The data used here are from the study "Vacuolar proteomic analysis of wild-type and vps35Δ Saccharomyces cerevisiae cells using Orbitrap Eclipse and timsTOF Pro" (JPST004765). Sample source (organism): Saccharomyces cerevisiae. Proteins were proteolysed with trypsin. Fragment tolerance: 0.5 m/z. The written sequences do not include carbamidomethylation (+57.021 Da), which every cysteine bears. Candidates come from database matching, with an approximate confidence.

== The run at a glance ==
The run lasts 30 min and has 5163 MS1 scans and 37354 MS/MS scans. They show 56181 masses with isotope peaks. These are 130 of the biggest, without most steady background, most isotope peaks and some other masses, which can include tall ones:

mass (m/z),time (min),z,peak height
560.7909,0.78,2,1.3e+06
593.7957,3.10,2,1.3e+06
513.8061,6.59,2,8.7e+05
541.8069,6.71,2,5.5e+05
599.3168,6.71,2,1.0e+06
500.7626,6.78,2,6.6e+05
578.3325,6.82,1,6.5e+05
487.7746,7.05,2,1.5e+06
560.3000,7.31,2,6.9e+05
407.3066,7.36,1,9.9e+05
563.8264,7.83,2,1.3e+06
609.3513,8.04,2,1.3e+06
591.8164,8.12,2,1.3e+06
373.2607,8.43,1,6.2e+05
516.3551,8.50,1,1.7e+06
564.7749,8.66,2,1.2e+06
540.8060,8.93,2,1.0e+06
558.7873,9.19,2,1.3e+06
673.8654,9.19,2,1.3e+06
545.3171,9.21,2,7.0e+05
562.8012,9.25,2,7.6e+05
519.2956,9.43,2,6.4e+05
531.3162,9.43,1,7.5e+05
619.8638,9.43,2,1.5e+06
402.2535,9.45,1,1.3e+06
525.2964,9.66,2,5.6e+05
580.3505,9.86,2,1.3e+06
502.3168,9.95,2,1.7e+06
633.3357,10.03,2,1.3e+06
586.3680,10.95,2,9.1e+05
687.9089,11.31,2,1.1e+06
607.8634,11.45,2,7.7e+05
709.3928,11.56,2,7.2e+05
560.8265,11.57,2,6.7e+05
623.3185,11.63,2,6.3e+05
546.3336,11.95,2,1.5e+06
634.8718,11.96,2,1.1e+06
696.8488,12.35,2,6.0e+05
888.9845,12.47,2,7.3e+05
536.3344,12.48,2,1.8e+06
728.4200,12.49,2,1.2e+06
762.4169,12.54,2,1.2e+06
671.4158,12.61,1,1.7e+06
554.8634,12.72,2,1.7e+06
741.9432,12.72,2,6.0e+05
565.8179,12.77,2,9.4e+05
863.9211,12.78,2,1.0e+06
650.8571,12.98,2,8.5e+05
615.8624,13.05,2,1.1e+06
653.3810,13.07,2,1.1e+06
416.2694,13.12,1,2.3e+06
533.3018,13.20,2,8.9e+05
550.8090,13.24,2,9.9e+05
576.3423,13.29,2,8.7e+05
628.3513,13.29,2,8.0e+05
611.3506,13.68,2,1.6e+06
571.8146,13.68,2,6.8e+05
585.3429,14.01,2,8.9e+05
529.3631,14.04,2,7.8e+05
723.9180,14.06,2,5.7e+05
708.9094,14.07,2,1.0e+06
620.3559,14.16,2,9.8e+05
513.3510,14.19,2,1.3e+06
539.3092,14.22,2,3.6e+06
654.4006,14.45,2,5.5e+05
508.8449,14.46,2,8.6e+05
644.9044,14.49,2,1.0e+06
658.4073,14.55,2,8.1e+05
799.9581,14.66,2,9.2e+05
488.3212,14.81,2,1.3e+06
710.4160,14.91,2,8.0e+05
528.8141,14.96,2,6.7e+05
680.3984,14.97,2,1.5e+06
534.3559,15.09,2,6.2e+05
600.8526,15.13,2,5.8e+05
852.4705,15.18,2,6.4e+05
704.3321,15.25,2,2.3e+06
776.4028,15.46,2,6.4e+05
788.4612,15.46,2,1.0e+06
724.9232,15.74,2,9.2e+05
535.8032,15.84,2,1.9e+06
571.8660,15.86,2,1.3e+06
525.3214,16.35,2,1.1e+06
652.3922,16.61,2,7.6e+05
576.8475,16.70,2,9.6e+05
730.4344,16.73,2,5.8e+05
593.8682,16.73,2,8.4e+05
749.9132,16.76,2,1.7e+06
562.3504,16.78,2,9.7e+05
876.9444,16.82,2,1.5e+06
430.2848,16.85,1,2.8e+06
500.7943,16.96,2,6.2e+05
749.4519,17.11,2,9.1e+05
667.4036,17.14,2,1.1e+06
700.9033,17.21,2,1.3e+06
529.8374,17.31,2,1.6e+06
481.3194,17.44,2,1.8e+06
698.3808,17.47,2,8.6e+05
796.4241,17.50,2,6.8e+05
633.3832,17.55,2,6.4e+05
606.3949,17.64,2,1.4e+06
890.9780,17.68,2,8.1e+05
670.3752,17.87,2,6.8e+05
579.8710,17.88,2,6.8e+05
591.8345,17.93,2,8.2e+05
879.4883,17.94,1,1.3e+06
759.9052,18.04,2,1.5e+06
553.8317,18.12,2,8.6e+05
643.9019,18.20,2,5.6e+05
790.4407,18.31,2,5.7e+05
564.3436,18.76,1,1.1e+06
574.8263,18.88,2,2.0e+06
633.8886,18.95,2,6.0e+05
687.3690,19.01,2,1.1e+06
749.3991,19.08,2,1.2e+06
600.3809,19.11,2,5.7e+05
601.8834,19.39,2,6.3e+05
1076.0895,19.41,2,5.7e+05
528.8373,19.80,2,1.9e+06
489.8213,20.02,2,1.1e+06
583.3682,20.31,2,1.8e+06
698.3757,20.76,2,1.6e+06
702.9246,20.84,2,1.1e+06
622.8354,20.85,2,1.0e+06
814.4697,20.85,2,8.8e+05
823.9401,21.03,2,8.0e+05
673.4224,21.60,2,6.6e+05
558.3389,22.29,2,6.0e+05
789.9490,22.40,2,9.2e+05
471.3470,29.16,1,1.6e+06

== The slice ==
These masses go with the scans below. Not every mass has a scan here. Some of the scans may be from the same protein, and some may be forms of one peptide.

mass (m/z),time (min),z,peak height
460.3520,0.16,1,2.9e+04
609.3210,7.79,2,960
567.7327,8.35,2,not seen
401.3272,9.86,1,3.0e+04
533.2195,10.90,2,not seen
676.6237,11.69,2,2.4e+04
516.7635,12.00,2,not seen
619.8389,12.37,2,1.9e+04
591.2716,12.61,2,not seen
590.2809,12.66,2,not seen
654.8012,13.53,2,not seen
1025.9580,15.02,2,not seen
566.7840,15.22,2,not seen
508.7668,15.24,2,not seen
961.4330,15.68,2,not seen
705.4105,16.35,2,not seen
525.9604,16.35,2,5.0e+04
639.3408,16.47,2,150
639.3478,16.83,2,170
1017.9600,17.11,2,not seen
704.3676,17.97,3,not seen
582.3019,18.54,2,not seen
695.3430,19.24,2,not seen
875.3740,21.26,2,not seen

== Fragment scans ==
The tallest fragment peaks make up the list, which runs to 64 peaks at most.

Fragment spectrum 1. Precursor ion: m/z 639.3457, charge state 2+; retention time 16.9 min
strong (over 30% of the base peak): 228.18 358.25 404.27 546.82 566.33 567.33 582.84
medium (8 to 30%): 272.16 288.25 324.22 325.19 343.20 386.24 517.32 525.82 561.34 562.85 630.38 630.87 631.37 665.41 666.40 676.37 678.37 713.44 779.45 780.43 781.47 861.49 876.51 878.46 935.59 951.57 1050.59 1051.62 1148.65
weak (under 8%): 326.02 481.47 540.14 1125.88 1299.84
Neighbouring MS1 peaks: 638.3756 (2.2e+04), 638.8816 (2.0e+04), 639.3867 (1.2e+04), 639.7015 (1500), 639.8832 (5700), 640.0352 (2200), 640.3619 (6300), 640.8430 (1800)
Potential peptides: {"INTGLNVYDIR": 0.99}
Peak annotations:
mz,ion
288.25,y2
566.33,y4
665.41,y5
779.45,y6
1050.59,y9
525.82,y9 2+
582.84,y10 2+
228.18,b2
386.24,b4
324.22,y5-H2O 2+
481.47,b5-H2O
358.25,a4
630.38,parent-H2O 2+
567.33,y4 13C
1051.62,y9 13C

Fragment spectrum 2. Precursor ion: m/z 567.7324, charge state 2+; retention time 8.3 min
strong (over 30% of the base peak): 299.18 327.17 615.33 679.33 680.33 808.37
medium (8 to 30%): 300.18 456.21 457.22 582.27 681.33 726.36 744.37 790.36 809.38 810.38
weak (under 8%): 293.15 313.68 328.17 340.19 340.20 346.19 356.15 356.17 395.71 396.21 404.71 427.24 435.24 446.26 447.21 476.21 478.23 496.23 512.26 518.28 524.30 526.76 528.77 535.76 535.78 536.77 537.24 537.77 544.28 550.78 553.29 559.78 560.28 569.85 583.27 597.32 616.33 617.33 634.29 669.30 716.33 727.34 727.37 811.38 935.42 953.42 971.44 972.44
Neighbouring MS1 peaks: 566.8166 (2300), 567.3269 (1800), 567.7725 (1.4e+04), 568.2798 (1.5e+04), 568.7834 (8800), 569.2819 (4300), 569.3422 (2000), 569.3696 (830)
Potential peptides: {"YYEPM(ox)ACGK": 0.99}
Peak annotations:
mz,ion
435.24,y4
582.27,y5
679.33,y6
808.37,y7
971.44,y8
327.17,b2
456.21,b3
553.29,b4
346.19,y3-H2O
790.36,y7-H2O
953.42,y8-H2O
299.18,a2
583.27,y5 13C
680.33,y6 13C
809.38,y7 13C
972.44,y8 13C

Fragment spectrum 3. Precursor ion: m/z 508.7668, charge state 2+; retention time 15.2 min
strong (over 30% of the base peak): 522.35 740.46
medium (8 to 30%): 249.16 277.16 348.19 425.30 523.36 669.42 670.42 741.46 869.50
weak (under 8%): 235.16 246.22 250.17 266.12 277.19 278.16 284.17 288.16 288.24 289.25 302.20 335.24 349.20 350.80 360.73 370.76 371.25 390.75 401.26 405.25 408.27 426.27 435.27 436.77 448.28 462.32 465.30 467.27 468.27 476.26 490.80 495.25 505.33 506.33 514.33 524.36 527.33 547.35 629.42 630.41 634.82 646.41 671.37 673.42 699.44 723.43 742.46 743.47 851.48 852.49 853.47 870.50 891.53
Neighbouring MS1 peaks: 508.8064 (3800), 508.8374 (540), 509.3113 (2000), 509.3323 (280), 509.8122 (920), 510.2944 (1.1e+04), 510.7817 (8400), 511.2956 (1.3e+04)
Potential peptides: {"FEAFPHLR": 0.99}
Peak annotations:
mz,ion
288.24,y2
425.30,y3
522.35,y4
669.42,y5
335.24,y5 2+
740.46,y6
869.50,y7
435.27,y7 2+
277.16,b2
348.19,b3
408.27,y3-NH3
505.33,y4-NH3
723.43,y6-NH3
851.48,y7-H2O
249.16,a2
467.27,a4
523.36,y4 13C
670.42,y5 13C
741.46,y6 13C
870.50,y7 13C

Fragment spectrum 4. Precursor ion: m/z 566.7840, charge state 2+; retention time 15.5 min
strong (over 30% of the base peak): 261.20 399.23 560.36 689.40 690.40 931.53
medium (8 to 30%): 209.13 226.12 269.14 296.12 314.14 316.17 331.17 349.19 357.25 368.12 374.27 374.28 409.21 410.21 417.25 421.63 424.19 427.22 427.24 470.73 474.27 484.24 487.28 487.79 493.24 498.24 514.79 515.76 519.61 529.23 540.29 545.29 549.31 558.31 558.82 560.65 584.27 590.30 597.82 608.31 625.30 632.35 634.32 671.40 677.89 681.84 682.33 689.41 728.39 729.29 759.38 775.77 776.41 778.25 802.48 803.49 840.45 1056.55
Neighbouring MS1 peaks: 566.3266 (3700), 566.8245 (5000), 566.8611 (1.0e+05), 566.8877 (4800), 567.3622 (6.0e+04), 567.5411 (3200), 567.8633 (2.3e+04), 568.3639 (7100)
Potential peptides: {"SNELEWINK": 0.99}
Peak annotations:
mz,ion
261.20,y2
374.28,y3
560.36,y4
689.40,y5
802.48,y6
931.53,y7
331.17,b3
759.38,b6
357.25,y3-NH3
671.40,y5-H2O
314.14,b3-NH3
427.24,b4-NH3

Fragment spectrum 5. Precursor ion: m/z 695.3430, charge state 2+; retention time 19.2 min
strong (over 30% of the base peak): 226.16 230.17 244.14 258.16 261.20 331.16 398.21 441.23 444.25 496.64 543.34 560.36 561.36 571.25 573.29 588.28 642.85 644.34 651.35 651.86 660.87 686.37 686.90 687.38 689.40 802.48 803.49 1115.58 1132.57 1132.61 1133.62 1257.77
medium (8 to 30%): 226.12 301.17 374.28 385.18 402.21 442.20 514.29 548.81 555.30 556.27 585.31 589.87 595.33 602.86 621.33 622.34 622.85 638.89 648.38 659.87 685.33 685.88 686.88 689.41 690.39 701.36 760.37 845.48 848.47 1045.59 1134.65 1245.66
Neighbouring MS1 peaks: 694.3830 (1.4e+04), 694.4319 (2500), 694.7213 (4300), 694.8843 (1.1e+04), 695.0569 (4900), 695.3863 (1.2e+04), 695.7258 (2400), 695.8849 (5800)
Relative to scan 4, the neutral mass is about 257.12 Da heavier. Recurring here: that scan's y2, y3, y4, y5 and y6. Moved by the same mass: that scan's b3 to 588.28 (b5 here).
Potential peptides: {"AWSNELEWINK": 0.99}
Peak annotations:
mz,ion
261.20,y2
374.28,y3
560.36,y4
689.40,y5
802.48,y6
1045.59,y8
1132.61,y9
659.87,y10 2+
258.16,b2
588.28,b5
701.36,b6
514.29,y8-H2O 2+
441.23,b4-H2O
230.17,a2
686.37,parent-H2O 2+
803.49,y6 13C

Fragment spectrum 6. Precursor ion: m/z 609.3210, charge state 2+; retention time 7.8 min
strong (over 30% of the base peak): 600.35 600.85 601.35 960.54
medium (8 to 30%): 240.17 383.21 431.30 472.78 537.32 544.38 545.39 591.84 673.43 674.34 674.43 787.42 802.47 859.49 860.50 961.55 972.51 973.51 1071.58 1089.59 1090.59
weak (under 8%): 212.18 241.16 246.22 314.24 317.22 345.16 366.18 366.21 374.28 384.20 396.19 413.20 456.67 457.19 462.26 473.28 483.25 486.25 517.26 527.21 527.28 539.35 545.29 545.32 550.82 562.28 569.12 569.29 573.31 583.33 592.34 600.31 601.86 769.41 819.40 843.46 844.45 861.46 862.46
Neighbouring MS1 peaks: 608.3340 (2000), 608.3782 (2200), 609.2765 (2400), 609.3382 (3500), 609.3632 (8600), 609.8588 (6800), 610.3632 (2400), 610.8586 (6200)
Potential peptides: {"KETGEELGQVK": 0.99}
Peak annotations:
mz,ion
246.22,y2
374.28,y3
431.30,y4
544.38,y5
673.43,y6
802.47,y7
859.49,y8
960.54,y9
1089.59,y10
674.34,b6
787.42,b7
844.45,b8
972.51,b9
1071.58,b10
413.20,y4-H2O
240.17,b2-H2O
769.41,b7-H2O
517.26,a5
600.35,parent-H2O 2+
860.50,y8 13C
961.55,y9 13C
973.51,b9 13C

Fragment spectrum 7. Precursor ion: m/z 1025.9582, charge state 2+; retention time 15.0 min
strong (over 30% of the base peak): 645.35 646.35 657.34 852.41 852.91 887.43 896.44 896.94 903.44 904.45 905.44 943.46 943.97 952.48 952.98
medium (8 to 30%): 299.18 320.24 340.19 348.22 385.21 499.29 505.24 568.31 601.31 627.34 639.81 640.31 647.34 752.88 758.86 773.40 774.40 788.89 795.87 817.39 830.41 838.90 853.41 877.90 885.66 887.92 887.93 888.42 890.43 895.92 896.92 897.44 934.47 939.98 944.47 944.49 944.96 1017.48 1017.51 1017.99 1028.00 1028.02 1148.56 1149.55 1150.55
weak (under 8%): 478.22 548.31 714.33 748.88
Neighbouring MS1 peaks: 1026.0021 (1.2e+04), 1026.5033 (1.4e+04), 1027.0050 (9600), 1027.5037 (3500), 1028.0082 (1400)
Potential peptides: {"IYDAGHM(ox)VPYDQPEASLE": 0.99}
Peak annotations:
mz,ion
348.22,y3
548.31,y5
645.35,y6
773.40,y7
1148.56,y10
830.41,y15 2+
887.92,y16 2+
657.34,b6
903.44,b8
852.41,b15 2+
952.48,b17 2+
627.34,y6-H2O
646.35,y6 13C
904.45,b8 13C

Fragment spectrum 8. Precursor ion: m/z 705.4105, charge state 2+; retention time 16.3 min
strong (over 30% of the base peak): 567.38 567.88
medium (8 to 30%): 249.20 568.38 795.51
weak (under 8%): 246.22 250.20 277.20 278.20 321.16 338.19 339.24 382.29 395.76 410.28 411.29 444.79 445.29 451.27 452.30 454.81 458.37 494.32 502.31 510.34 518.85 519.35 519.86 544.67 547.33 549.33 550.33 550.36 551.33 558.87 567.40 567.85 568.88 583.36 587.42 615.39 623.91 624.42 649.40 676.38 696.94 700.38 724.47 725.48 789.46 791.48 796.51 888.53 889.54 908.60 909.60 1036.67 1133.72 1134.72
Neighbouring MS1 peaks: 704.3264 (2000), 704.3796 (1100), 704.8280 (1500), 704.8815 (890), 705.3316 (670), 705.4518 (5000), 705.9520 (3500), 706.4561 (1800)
Potential peptides: {"YIPQIAHEIVVK": 0.99}
Peak annotations:
mz,ion
458.37,y4
724.47,y6
795.51,y7
908.60,y8
518.85,y9 2+
1133.72,y10
567.38,y10 2+
277.20,b2
249.20,a2
725.48,y6 13C
796.51,y7 13C
909.60,y8 13C
1134.72,y10 13C

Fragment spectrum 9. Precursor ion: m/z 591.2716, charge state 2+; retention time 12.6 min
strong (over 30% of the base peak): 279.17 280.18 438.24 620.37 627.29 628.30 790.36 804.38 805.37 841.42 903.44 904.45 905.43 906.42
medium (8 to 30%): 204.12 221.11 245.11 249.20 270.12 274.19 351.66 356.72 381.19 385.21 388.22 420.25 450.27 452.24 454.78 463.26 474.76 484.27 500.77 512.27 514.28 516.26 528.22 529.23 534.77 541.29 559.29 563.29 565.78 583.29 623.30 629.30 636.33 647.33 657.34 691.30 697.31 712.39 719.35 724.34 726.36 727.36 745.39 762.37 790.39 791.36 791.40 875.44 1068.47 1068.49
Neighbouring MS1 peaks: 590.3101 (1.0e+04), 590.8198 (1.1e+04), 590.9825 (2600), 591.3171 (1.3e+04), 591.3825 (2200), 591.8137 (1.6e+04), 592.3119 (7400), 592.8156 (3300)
Against scan 7, the neutral mass is about 869.37 Da lighter. Recurring here: scan 7's b6 and b8. Shifted by that mass: that scan's y10 to 279.17 (y2 here).
Potential peptides: {"IYDAGHM(ox)VPY": 0.90}
Peak annotations:
mz,ion
279.17,y2
719.35,y6
790.36,y7
905.43,y8
1068.49,y9
534.77,y9 2+
463.26,b4
657.34,b6
804.38,b7
903.44,b8
249.20,a2
875.44,a8
805.37,b7 13C
904.45,b8 13C
906.42,y8 13C

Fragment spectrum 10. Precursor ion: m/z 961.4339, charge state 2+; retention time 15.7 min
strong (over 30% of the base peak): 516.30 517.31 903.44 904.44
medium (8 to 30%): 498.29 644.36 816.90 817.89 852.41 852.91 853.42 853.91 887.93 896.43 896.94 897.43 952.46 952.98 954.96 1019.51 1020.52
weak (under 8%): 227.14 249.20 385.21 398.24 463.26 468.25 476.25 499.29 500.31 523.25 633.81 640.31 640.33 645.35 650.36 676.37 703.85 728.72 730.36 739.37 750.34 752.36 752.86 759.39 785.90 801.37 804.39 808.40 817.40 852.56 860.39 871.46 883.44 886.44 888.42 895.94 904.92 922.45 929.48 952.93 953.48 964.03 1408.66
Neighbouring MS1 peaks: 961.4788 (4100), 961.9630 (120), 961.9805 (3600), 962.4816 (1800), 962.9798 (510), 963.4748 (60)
Compared with scan 7, this peptide measures about 129.05 Da lighter. Shared peaks include that scan's b8 and b15 2+. Shifted by that mass: that scan's y6 to 516.30 (y5 here), y7 to 644.36 (y6 here), y10 to 1019.51 (y9 here).
Potential peptides: {"IYDAGHM(ox)VPYDQPEASL": 0.99}
Peak annotations:
mz,ion
516.30,y5
644.36,y6
759.39,y7
922.45,y8
1019.51,y9
730.36,y13 2+
904.92,y16 2+
463.26,b4
804.39,b7
903.44,b8
816.90,b14 2+
852.41,b15 2+
498.29,y5-H2O
249.20,a2
952.46,parent-H2O 2+
517.31,y5 13C
645.35,y6 13C
904.44,b8 13C

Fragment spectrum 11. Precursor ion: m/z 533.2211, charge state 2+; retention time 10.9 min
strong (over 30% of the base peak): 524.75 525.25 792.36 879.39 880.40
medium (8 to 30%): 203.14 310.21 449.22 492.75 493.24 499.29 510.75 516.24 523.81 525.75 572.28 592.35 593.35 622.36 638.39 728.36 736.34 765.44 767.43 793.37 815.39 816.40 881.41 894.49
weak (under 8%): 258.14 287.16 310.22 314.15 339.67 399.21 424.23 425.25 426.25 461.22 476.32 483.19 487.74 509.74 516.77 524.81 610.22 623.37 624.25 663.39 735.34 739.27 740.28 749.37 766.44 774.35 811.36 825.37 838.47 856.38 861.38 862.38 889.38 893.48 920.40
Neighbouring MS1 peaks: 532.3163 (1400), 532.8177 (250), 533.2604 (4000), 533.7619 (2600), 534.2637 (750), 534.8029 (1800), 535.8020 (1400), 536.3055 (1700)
Potential peptides: {"WSGYM(ox)DYK": 0.99}
Peak annotations:
mz,ion
310.21,y2
425.25,y3
572.28,y4
735.34,y5
792.36,y6
879.39,y7
774.35,y6-H2O
861.38,y7-H2O
862.38,y7-NH3
476.32,b4-H2O
793.37,y6 13C
880.40,y7 13C

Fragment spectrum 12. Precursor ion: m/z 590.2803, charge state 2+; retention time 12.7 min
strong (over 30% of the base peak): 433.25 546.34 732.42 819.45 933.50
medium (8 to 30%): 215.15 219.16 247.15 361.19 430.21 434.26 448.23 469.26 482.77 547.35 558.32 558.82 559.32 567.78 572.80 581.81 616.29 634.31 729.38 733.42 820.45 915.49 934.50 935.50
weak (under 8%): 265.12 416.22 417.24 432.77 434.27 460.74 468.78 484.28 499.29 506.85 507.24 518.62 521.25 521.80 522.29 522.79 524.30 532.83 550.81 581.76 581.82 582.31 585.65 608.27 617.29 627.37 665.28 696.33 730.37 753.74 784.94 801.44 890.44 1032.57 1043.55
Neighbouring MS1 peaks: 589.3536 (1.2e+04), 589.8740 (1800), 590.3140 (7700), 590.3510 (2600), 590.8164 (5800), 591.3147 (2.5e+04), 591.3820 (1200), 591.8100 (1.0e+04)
Potential peptides: {"M(ox)VNSWISGNR": 0.99}
Peak annotations:
mz,ion
433.25,y4
546.34,y5
732.42,y6
819.45,y7
933.50,y8
1032.57,y9
247.15,b2
361.19,b3
448.23,b4
634.31,b5
416.22,y4-NH3
801.44,y7-H2O
915.49,y8-H2O
430.21,b4-H2O
616.29,b5-H2O
729.38,b6-H2O
219.16,a2
434.26,y4 13C
547.35,y5 13C
733.42,y6 13C
820.45,y7 13C
934.50,y8 13C

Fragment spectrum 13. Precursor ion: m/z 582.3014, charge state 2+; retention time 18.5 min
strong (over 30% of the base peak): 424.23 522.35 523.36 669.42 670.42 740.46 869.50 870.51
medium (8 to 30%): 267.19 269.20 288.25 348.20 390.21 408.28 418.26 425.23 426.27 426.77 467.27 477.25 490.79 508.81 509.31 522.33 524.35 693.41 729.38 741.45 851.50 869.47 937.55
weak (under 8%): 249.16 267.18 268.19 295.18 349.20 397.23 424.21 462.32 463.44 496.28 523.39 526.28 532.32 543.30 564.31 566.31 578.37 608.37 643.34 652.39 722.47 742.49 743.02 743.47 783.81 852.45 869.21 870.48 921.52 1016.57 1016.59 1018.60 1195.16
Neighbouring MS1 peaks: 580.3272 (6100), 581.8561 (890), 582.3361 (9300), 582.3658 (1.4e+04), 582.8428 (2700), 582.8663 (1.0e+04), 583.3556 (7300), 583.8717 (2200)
Against scan 3, the neutral mass is about 147.07 Da heavier. Shared peaks include scan 3's y2, y4, y5, y6 and y7. Shifted by that mass, divided by the ion's charge: that scan's b2 to 424.23 (b3 here), y7 2+ to 508.81 (y8 2+ here).
Potential peptides: {"FFEAFPHLR": 0.99}
Peak annotations:
mz,ion
288.25,y2
522.35,y4
669.42,y5
740.46,y6
869.50,y7
1016.57,y8
508.81,y8 2+
295.18,b2
424.23,b3
408.28,y3-NH3
652.39,y5-NH3
722.47,y6-H2O
851.50,y7-H2O
426.27,y7-H2O 2+
477.25,b4-H2O
267.19,a2
467.27,a4
523.36,y4 13C
741.45,y6 13C
870.48,y7 13C

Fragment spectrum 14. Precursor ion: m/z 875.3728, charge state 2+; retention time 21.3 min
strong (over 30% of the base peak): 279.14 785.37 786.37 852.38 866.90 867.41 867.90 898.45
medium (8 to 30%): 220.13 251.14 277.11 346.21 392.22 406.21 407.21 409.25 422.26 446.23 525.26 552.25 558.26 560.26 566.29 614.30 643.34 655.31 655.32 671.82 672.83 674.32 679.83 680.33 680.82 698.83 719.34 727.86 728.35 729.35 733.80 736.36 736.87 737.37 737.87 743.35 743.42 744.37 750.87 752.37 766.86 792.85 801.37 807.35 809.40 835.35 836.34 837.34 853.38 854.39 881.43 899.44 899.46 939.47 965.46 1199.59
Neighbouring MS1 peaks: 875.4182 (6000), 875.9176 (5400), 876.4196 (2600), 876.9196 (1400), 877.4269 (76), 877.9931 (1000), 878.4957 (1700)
Potential peptides: {"DYICNWLGNHAWSN": 0.99}
Peak annotations:
mz,ion
220.13,y2
406.21,y3
614.30,y5
728.35,y6
785.37,y7
898.45,y8
679.83,y11 2+
736.36,y12 2+
279.14,b2
392.22,b3
552.25,b4
852.38,b6
965.46,b7
881.43,y8-NH3
835.35,b6-NH3
251.14,a2
786.37,y7 13C
853.38,b6 13C
899.44,y8 13C

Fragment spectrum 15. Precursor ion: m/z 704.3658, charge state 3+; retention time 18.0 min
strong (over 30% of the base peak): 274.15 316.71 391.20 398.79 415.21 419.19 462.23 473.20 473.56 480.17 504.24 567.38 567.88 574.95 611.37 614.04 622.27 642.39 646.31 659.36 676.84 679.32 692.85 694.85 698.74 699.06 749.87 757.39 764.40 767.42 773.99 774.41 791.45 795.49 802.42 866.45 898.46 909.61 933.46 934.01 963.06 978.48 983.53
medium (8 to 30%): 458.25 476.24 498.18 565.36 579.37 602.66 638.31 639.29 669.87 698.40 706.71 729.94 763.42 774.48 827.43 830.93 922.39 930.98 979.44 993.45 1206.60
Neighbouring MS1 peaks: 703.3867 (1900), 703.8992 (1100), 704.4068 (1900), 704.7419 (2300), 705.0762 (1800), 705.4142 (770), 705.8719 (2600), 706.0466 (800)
Relative to scan 8, the neutral mass is about 701.27 Da heavier. The peaks in common include that scan's y4, y7 and y10 2+. Shifted by that mass: scan 8's b2 to 978.48 (b9 here).
Potential peptides: {"GESYAGHYIPQIAHEIVVK": 0.99}
Peak annotations:
mz,ion
458.25,y4
795.49,y7
567.38,y10 2+
773.99,y13 2+
802.42,y14 2+
963.06,y17 2+
274.15,b3
565.36,b6
978.48,b9
602.66,b11 2+
827.43,b15 2+
933.46,b17 2+
698.74,parent-H2O 3+
979.44,b9 13C

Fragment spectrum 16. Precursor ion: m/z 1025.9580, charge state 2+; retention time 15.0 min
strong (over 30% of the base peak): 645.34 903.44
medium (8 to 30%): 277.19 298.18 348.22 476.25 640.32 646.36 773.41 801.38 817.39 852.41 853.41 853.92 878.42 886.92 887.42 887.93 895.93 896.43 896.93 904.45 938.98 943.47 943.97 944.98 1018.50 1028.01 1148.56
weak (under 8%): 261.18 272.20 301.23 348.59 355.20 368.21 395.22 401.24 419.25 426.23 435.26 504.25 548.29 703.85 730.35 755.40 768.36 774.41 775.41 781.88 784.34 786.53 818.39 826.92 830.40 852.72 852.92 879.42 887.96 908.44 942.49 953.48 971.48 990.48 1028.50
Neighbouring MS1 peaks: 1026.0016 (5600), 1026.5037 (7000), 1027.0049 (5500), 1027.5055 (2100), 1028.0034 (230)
The same precursor as scan 7 and at about the same time. Shared peaks include that scan's b15 2+, y3, y5, y6, y7, y10, y15 2+ and y16 2+.
Potential peptides: {"IYDAGHM(ox)VPYDQPEASLE": 0.99}
Peak annotations:
mz,ion
261.18,y2
348.22,y3
419.25,y4
548.29,y5
645.34,y6
773.41,y7
1148.56,y10
830.40,y15 2+
887.93,y16 2+
277.19,b2
903.44,b8
852.41,b15 2+
895.93,b16 2+
401.24,y4-H2O
755.40,y7-H2O
435.26,a4
646.36,y6 13C
774.41,y7 13C

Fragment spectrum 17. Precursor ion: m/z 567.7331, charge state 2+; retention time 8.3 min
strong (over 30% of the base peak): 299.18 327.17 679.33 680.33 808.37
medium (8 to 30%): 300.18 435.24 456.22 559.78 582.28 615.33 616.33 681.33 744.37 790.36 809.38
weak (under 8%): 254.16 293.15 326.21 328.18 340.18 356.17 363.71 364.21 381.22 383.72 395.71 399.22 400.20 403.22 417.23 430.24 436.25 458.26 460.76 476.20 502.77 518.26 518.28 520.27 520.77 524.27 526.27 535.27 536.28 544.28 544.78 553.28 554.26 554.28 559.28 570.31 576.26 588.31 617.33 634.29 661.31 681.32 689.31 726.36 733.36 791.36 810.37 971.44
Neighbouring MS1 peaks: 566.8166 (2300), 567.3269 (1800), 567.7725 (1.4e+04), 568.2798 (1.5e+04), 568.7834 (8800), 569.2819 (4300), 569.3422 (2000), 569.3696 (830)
Same precursor as scan 2 and at about the same time. The peaks in common include scan 2's b2, b3, b4, y4, y5, y6, y7 and y8.
Potential peptides: {"YYEPM(ox)ACGK": 0.99}
Peak annotations:
mz,ion
364.21,y3
435.24,y4
582.28,y5
679.33,y6
808.37,y7
971.44,y8
327.17,b2
456.22,b3
553.28,b4
417.23,y4-H2O
661.31,y6-H2O
790.36,y7-H2O
535.27,b4-H2O
299.18,a2
436.25,y4 13C
680.33,y6 13C
809.38,y7 13C

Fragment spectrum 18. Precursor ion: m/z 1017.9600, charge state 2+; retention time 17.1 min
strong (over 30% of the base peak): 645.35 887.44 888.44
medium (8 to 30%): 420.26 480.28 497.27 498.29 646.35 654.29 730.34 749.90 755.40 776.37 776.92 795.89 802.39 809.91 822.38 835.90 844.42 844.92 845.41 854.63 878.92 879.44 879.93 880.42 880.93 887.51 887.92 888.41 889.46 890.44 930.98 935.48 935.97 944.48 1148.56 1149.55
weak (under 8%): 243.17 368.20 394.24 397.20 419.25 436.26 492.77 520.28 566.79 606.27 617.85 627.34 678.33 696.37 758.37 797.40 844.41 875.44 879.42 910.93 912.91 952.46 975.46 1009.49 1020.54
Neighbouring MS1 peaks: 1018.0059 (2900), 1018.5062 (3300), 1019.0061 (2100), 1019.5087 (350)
Against scan 16, the neutral mass is about 16.00 Da lighter. The peaks in common include scan 16's y4, y6 and y10. Shifted by that mass, divided by the ion's charge: scan 16's b8 to 887.44, b15 2+ to 844.42, b16 2+ to 887.92, y15 2+ to 822.38, y16 2+ to 879.93.
Potential peptides: {"IYDAGHMVPYDQPEASLE": 0.99}
Peak annotations:
mz,ion
419.25,y4
645.35,y6
888.44,y8
1148.56,y10
758.37,y13 2+
822.38,y15 2+
879.93,y16 2+
520.28,b5
887.44,b8
492.77,b9 2+
844.42,b15 2+
887.92,b16 2+
944.48,b17 2+
243.17,y2-H2O
627.34,y6-H2O
755.40,y7-H2O
952.46,y17-H2O 2+
646.35,y6 13C
889.46,y8 13C

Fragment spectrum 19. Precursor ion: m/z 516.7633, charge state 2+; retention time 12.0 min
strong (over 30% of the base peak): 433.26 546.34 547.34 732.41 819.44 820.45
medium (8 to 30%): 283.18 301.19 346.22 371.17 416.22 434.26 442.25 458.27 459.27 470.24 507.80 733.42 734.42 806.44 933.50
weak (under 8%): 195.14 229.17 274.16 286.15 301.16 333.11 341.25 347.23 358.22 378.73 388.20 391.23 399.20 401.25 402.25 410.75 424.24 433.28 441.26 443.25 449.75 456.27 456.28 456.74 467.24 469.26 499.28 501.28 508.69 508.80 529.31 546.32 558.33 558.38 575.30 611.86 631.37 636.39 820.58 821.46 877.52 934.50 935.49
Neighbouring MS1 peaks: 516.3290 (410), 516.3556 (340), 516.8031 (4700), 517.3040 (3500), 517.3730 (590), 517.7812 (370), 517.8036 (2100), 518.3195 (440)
Compared with scan 12, the neutral mass is about 147.03 Da lighter. The peaks in common include that scan's y4, y5, y6, y7 and y8. Shifted by that mass: scan 12's b4 to 301.19 (b3 here).
Potential peptides: {"VNSWISGNR": 0.99}
Peak annotations:
mz,ion
346.22,y3
433.26,y4
546.34,y5
732.41,y6
819.44,y7
933.50,y8
467.24,y8 2+
301.19,b3
416.22,y4-NH3
529.31,y5-NH3
458.27,y8-H2O 2+
283.18,b3-H2O
469.26,b4-H2O
470.24,b4-NH3
459.27,a4
507.80,parent-H2O 2+
547.34,y5 13C
733.42,y6 13C
934.50,y8 13C

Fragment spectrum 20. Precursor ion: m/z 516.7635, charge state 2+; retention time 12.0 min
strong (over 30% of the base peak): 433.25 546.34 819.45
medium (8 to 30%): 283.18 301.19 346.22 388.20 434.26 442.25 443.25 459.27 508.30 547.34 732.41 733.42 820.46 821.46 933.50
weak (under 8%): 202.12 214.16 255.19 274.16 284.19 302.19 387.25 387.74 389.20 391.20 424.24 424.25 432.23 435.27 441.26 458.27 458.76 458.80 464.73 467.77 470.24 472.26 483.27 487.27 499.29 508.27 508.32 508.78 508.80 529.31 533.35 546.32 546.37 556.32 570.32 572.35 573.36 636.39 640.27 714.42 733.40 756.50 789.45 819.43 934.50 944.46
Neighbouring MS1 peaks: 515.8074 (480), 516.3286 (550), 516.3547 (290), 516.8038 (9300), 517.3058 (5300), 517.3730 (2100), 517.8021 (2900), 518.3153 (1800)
Same precursor as scan 19 and at about the same time. Recurring here: that scan's b3, y3, y4, y5, y6, y7 and y8.
Potential peptides: {"VNSWISGNR": 0.99}
Peak annotations:
mz,ion
346.22,y3
433.25,y4
546.34,y5
732.41,y6
819.45,y7
933.50,y8
214.16,b2
301.19,b3
487.27,b4
529.31,y5-NH3
714.42,y6-H2O
283.18,b3-H2O
470.24,b4-NH3
459.27,a4
572.35,a5
434.26,y4 13C
733.40,y6 13C
820.46,y7 13C
934.50,y8 13C

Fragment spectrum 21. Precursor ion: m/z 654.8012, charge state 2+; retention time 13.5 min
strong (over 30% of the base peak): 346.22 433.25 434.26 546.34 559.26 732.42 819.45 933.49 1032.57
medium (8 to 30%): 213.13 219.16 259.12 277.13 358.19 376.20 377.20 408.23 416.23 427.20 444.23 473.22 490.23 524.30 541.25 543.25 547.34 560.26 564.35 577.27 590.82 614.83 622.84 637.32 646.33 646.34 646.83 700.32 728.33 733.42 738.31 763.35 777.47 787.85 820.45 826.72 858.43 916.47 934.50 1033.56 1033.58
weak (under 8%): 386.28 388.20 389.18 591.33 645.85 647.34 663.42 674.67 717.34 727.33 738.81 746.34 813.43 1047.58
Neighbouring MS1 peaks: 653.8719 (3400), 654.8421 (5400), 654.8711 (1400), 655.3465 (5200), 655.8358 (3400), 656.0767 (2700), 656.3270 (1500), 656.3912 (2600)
Against scan 12, this peptide measures about 129.04 Da heavier. The peaks in common include that scan's y4, y5, y6, y7, y8 and y9. Shifted by that mass: scan 12's b2 to 376.20 (b3 here), b3 to 490.23 (b4 here), b4 to 577.27 (b5 here), b5 to 763.35 (b6 here).
Potential peptides: {"EM(ox)VNSWISGNR": 0.99}
Peak annotations:
mz,ion
346.22,y3
433.25,y4
546.34,y5
732.42,y6
819.45,y7
933.49,y8
1032.57,y9
277.13,b2
376.20,b3
490.23,b4
577.27,b5
763.35,b6
416.23,y4-NH3
916.47,y8-NH3
259.12,b2-H2O
358.19,b3-H2O
473.22,b4-NH3
559.26,b5-H2O
746.34,b6-NH3
858.43,b7-H2O
645.85,parent-H2O 2+
434.26,y4 13C
547.34,y5 13C
733.42,y6 13C
820.45,y7 13C
934.50,y8 13C
1033.56,y9 13C

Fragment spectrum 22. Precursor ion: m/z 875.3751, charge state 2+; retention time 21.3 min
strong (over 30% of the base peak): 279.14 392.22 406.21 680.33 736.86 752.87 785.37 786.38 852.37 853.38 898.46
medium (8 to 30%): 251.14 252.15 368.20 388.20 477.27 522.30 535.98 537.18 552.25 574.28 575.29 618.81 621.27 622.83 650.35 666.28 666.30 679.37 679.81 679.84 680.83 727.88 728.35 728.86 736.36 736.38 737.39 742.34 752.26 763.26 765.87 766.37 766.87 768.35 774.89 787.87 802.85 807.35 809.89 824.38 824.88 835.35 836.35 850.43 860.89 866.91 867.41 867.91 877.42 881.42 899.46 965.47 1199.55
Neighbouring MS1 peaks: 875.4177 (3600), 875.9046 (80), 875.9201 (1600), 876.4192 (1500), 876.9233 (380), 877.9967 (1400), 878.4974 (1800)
The same precursor as scan 14 and at about the same time. Recurring here: scan 14's b6, b7, y3, y6, y7, y8, y11 2+ and y12 2+.
Potential peptides: {"DYICNWLGNHAWSN": 0.99}
Peak annotations:
mz,ion
406.21,y3
477.27,y4
728.35,y6
785.37,y7
898.46,y8
679.81,y11 2+
736.36,y12 2+
279.14,b2
392.22,b3
552.25,b4
666.28,b5
852.37,b6
965.47,b7
388.20,y3-H2O
768.35,y7-NH3
881.42,y8-NH3
835.35,b6-NH3
251.14,a2
824.38,a6
786.38,y7 13C
899.46,y8 13C

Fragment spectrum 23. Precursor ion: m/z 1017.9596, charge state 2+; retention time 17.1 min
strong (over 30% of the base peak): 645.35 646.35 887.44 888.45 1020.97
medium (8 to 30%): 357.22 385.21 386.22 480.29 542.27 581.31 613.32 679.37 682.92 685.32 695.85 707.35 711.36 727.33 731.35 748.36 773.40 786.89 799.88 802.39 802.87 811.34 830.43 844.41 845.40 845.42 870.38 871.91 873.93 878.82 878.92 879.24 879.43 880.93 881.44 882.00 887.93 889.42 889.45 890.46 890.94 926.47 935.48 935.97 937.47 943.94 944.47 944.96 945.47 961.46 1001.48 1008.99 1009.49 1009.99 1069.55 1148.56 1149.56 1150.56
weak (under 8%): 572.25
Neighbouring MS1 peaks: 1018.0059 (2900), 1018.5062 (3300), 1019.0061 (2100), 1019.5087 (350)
Same precursor as scan 18 and at about the same time. Recurring here: scan 18's b8, y6, y8 and y10.
Potential peptides: {"IYDAGHMVPYDQPEASLE": 0.99}
Peak annotations:
mz,ion
645.35,y6
773.40,y7
888.45,y8
1148.56,y10
786.89,y14 2+
961.46,y17 2+
887.44,b8
1008.99,parent-H2O 2+
646.35,y6 13C
889.42,y8 13C

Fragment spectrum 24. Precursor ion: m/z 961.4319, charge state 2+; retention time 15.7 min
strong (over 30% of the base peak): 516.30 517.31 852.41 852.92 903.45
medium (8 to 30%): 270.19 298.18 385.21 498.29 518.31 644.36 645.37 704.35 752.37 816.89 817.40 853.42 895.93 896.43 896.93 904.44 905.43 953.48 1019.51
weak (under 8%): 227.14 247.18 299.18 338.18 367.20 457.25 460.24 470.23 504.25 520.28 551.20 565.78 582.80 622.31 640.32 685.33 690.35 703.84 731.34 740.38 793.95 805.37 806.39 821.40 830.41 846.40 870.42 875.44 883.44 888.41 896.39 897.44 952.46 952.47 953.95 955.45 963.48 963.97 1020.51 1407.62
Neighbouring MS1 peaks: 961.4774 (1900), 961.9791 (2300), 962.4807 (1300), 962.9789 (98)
The same precursor as scan 10 and at about the same time. Recurring here: that scan's b8, b14 2+, b15 2+, y5, y6 and y9.
Potential peptides: {"IYDAGHM(ox)VPYDQPEASL": 0.99}
Peak annotations:
mz,ion
516.30,y5
644.36,y6
1019.51,y9
520.28,b5
903.45,b8
752.37,b13 2+
816.89,b14 2+
852.41,b15 2+
498.29,y5-H2O
875.44,a8
895.93,b16 2+ or y16-H2O 2+
952.47,parent-H2O 2+
517.31,y5 13C
645.37,y6 13C
904.44,b8 13C
1020.51,y9 13C

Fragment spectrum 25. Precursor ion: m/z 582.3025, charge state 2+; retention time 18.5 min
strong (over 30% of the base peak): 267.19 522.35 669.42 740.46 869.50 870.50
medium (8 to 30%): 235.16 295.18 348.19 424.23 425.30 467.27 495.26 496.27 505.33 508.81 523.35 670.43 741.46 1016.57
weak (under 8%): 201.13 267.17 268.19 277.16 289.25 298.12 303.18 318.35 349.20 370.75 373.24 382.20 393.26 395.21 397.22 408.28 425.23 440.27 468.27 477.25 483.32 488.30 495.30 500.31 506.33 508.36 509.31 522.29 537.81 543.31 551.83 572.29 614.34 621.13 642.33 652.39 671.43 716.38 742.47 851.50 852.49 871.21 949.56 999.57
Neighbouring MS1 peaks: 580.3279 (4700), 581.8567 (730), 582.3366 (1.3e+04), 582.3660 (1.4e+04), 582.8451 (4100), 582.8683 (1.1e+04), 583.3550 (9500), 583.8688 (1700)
The same precursor as scan 13 and at about the same time. Recurring here: that scan's b2, b3, y4, y5, y6, y7, y8 and y8 2+.
Potential peptides: {"FFEAFPHLR": 0.99}
Peak annotations:
mz,ion
425.30,y3
522.35,y4
669.42,y5
740.46,y6
370.75,y6 2+
869.50,y7
1016.57,y8
508.81,y8 2+
295.18,b2
424.23,b3
495.26,b4
642.33,b5
408.28,y3-NH3
505.33,y4-NH3
652.39,y5-NH3
851.50,y7-H2O
999.57,y8-NH3
277.16,b2-H2O
477.25,b4-H2O
267.19,a2
467.27,a4
614.34,a5
523.35,y4 13C
670.43,y5 13C
741.46,y6 13C
870.50,y7 13C

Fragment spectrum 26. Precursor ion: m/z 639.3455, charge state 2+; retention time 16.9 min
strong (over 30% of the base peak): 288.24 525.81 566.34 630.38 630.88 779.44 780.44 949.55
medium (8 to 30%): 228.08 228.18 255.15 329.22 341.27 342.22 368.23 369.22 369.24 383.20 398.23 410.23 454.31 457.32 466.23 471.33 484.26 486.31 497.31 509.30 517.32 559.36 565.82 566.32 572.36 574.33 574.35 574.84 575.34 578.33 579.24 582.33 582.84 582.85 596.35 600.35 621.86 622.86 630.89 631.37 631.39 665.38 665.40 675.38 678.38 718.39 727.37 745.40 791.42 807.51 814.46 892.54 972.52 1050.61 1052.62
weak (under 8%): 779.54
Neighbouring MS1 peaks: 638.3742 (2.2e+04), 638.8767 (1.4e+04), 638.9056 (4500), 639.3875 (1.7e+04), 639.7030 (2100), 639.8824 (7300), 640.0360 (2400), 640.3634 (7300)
The same precursor as scan 1 and at about the same time. The peaks in common include scan 1's b2, y2, y4, y5, y6, y9, y9 2+ and y10 2+.
Potential peptides: {"INTGLNVYDIR": 0.99}
Peak annotations:
mz,ion
288.24,y2
566.34,y4
665.40,y5
779.44,y6
892.54,y7
949.55,y8
1050.61,y9
525.81,y9 2+
582.84,y10 2+
228.18,b2
329.22,b3
368.23,b4-H2O
596.35,b6-NH3
972.52,b9-H2O
630.38,parent-H2O 2+

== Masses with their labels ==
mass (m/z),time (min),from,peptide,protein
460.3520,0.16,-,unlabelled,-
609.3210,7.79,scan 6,KETGEELGQVK,ATG42
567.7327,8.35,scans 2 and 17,YYEPM(ox)ACGK,ATG42
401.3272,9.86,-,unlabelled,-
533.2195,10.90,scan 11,WSGYM(ox)DYK,ATG42
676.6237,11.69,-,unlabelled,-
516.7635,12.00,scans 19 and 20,VNSWISGNR,ATG42
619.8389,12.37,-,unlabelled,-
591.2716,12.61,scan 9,IYDAGHM(ox)VPY,ATG42
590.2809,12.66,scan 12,M(ox)VNSWISGNR,ATG42
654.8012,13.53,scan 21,EM(ox)VNSWISGNR,ATG42
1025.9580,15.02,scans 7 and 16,IYDAGHM(ox)VPYDQPEASLE,ATG42
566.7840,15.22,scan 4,SNELEWINK,ATG42
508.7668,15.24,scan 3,FEAFPHLR,ATG42
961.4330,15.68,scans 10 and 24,IYDAGHM(ox)VPYDQPEASL,ATG42
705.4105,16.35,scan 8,YIPQIAHEIVVK,ATG42
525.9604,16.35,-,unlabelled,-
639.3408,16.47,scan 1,INTGLNVYDIR,ATG42
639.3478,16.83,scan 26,INTGLNVYDIR,ATG42
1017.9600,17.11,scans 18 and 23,IYDAGHMVPYDQPEASLE,ATG42
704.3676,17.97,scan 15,GESYAGHYIPQIAHEIVVK,ATG42
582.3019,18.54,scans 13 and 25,FFEAFPHLR,ATG42
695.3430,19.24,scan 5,AWSNELEWINK,ATG42
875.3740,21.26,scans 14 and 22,DYICNWLGNHAWSN,ATG42

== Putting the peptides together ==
- Scans 1, 2, 3, 4, 5, 6, 7, 8, 9, 10, 11, 12, 13, 14, 15, 16, 17, 18, 19, 20, 21, 22, 23, 24, 25 and 26: 17 peptides of Vacuolar serine-type carboxypeptidase ATG42 (ATG42, P38109). These scans cover residues 94-101, 201-209, 217-235, 261-269, 323-333, 415-435, 449-459 and 469-496 of its 508 residues.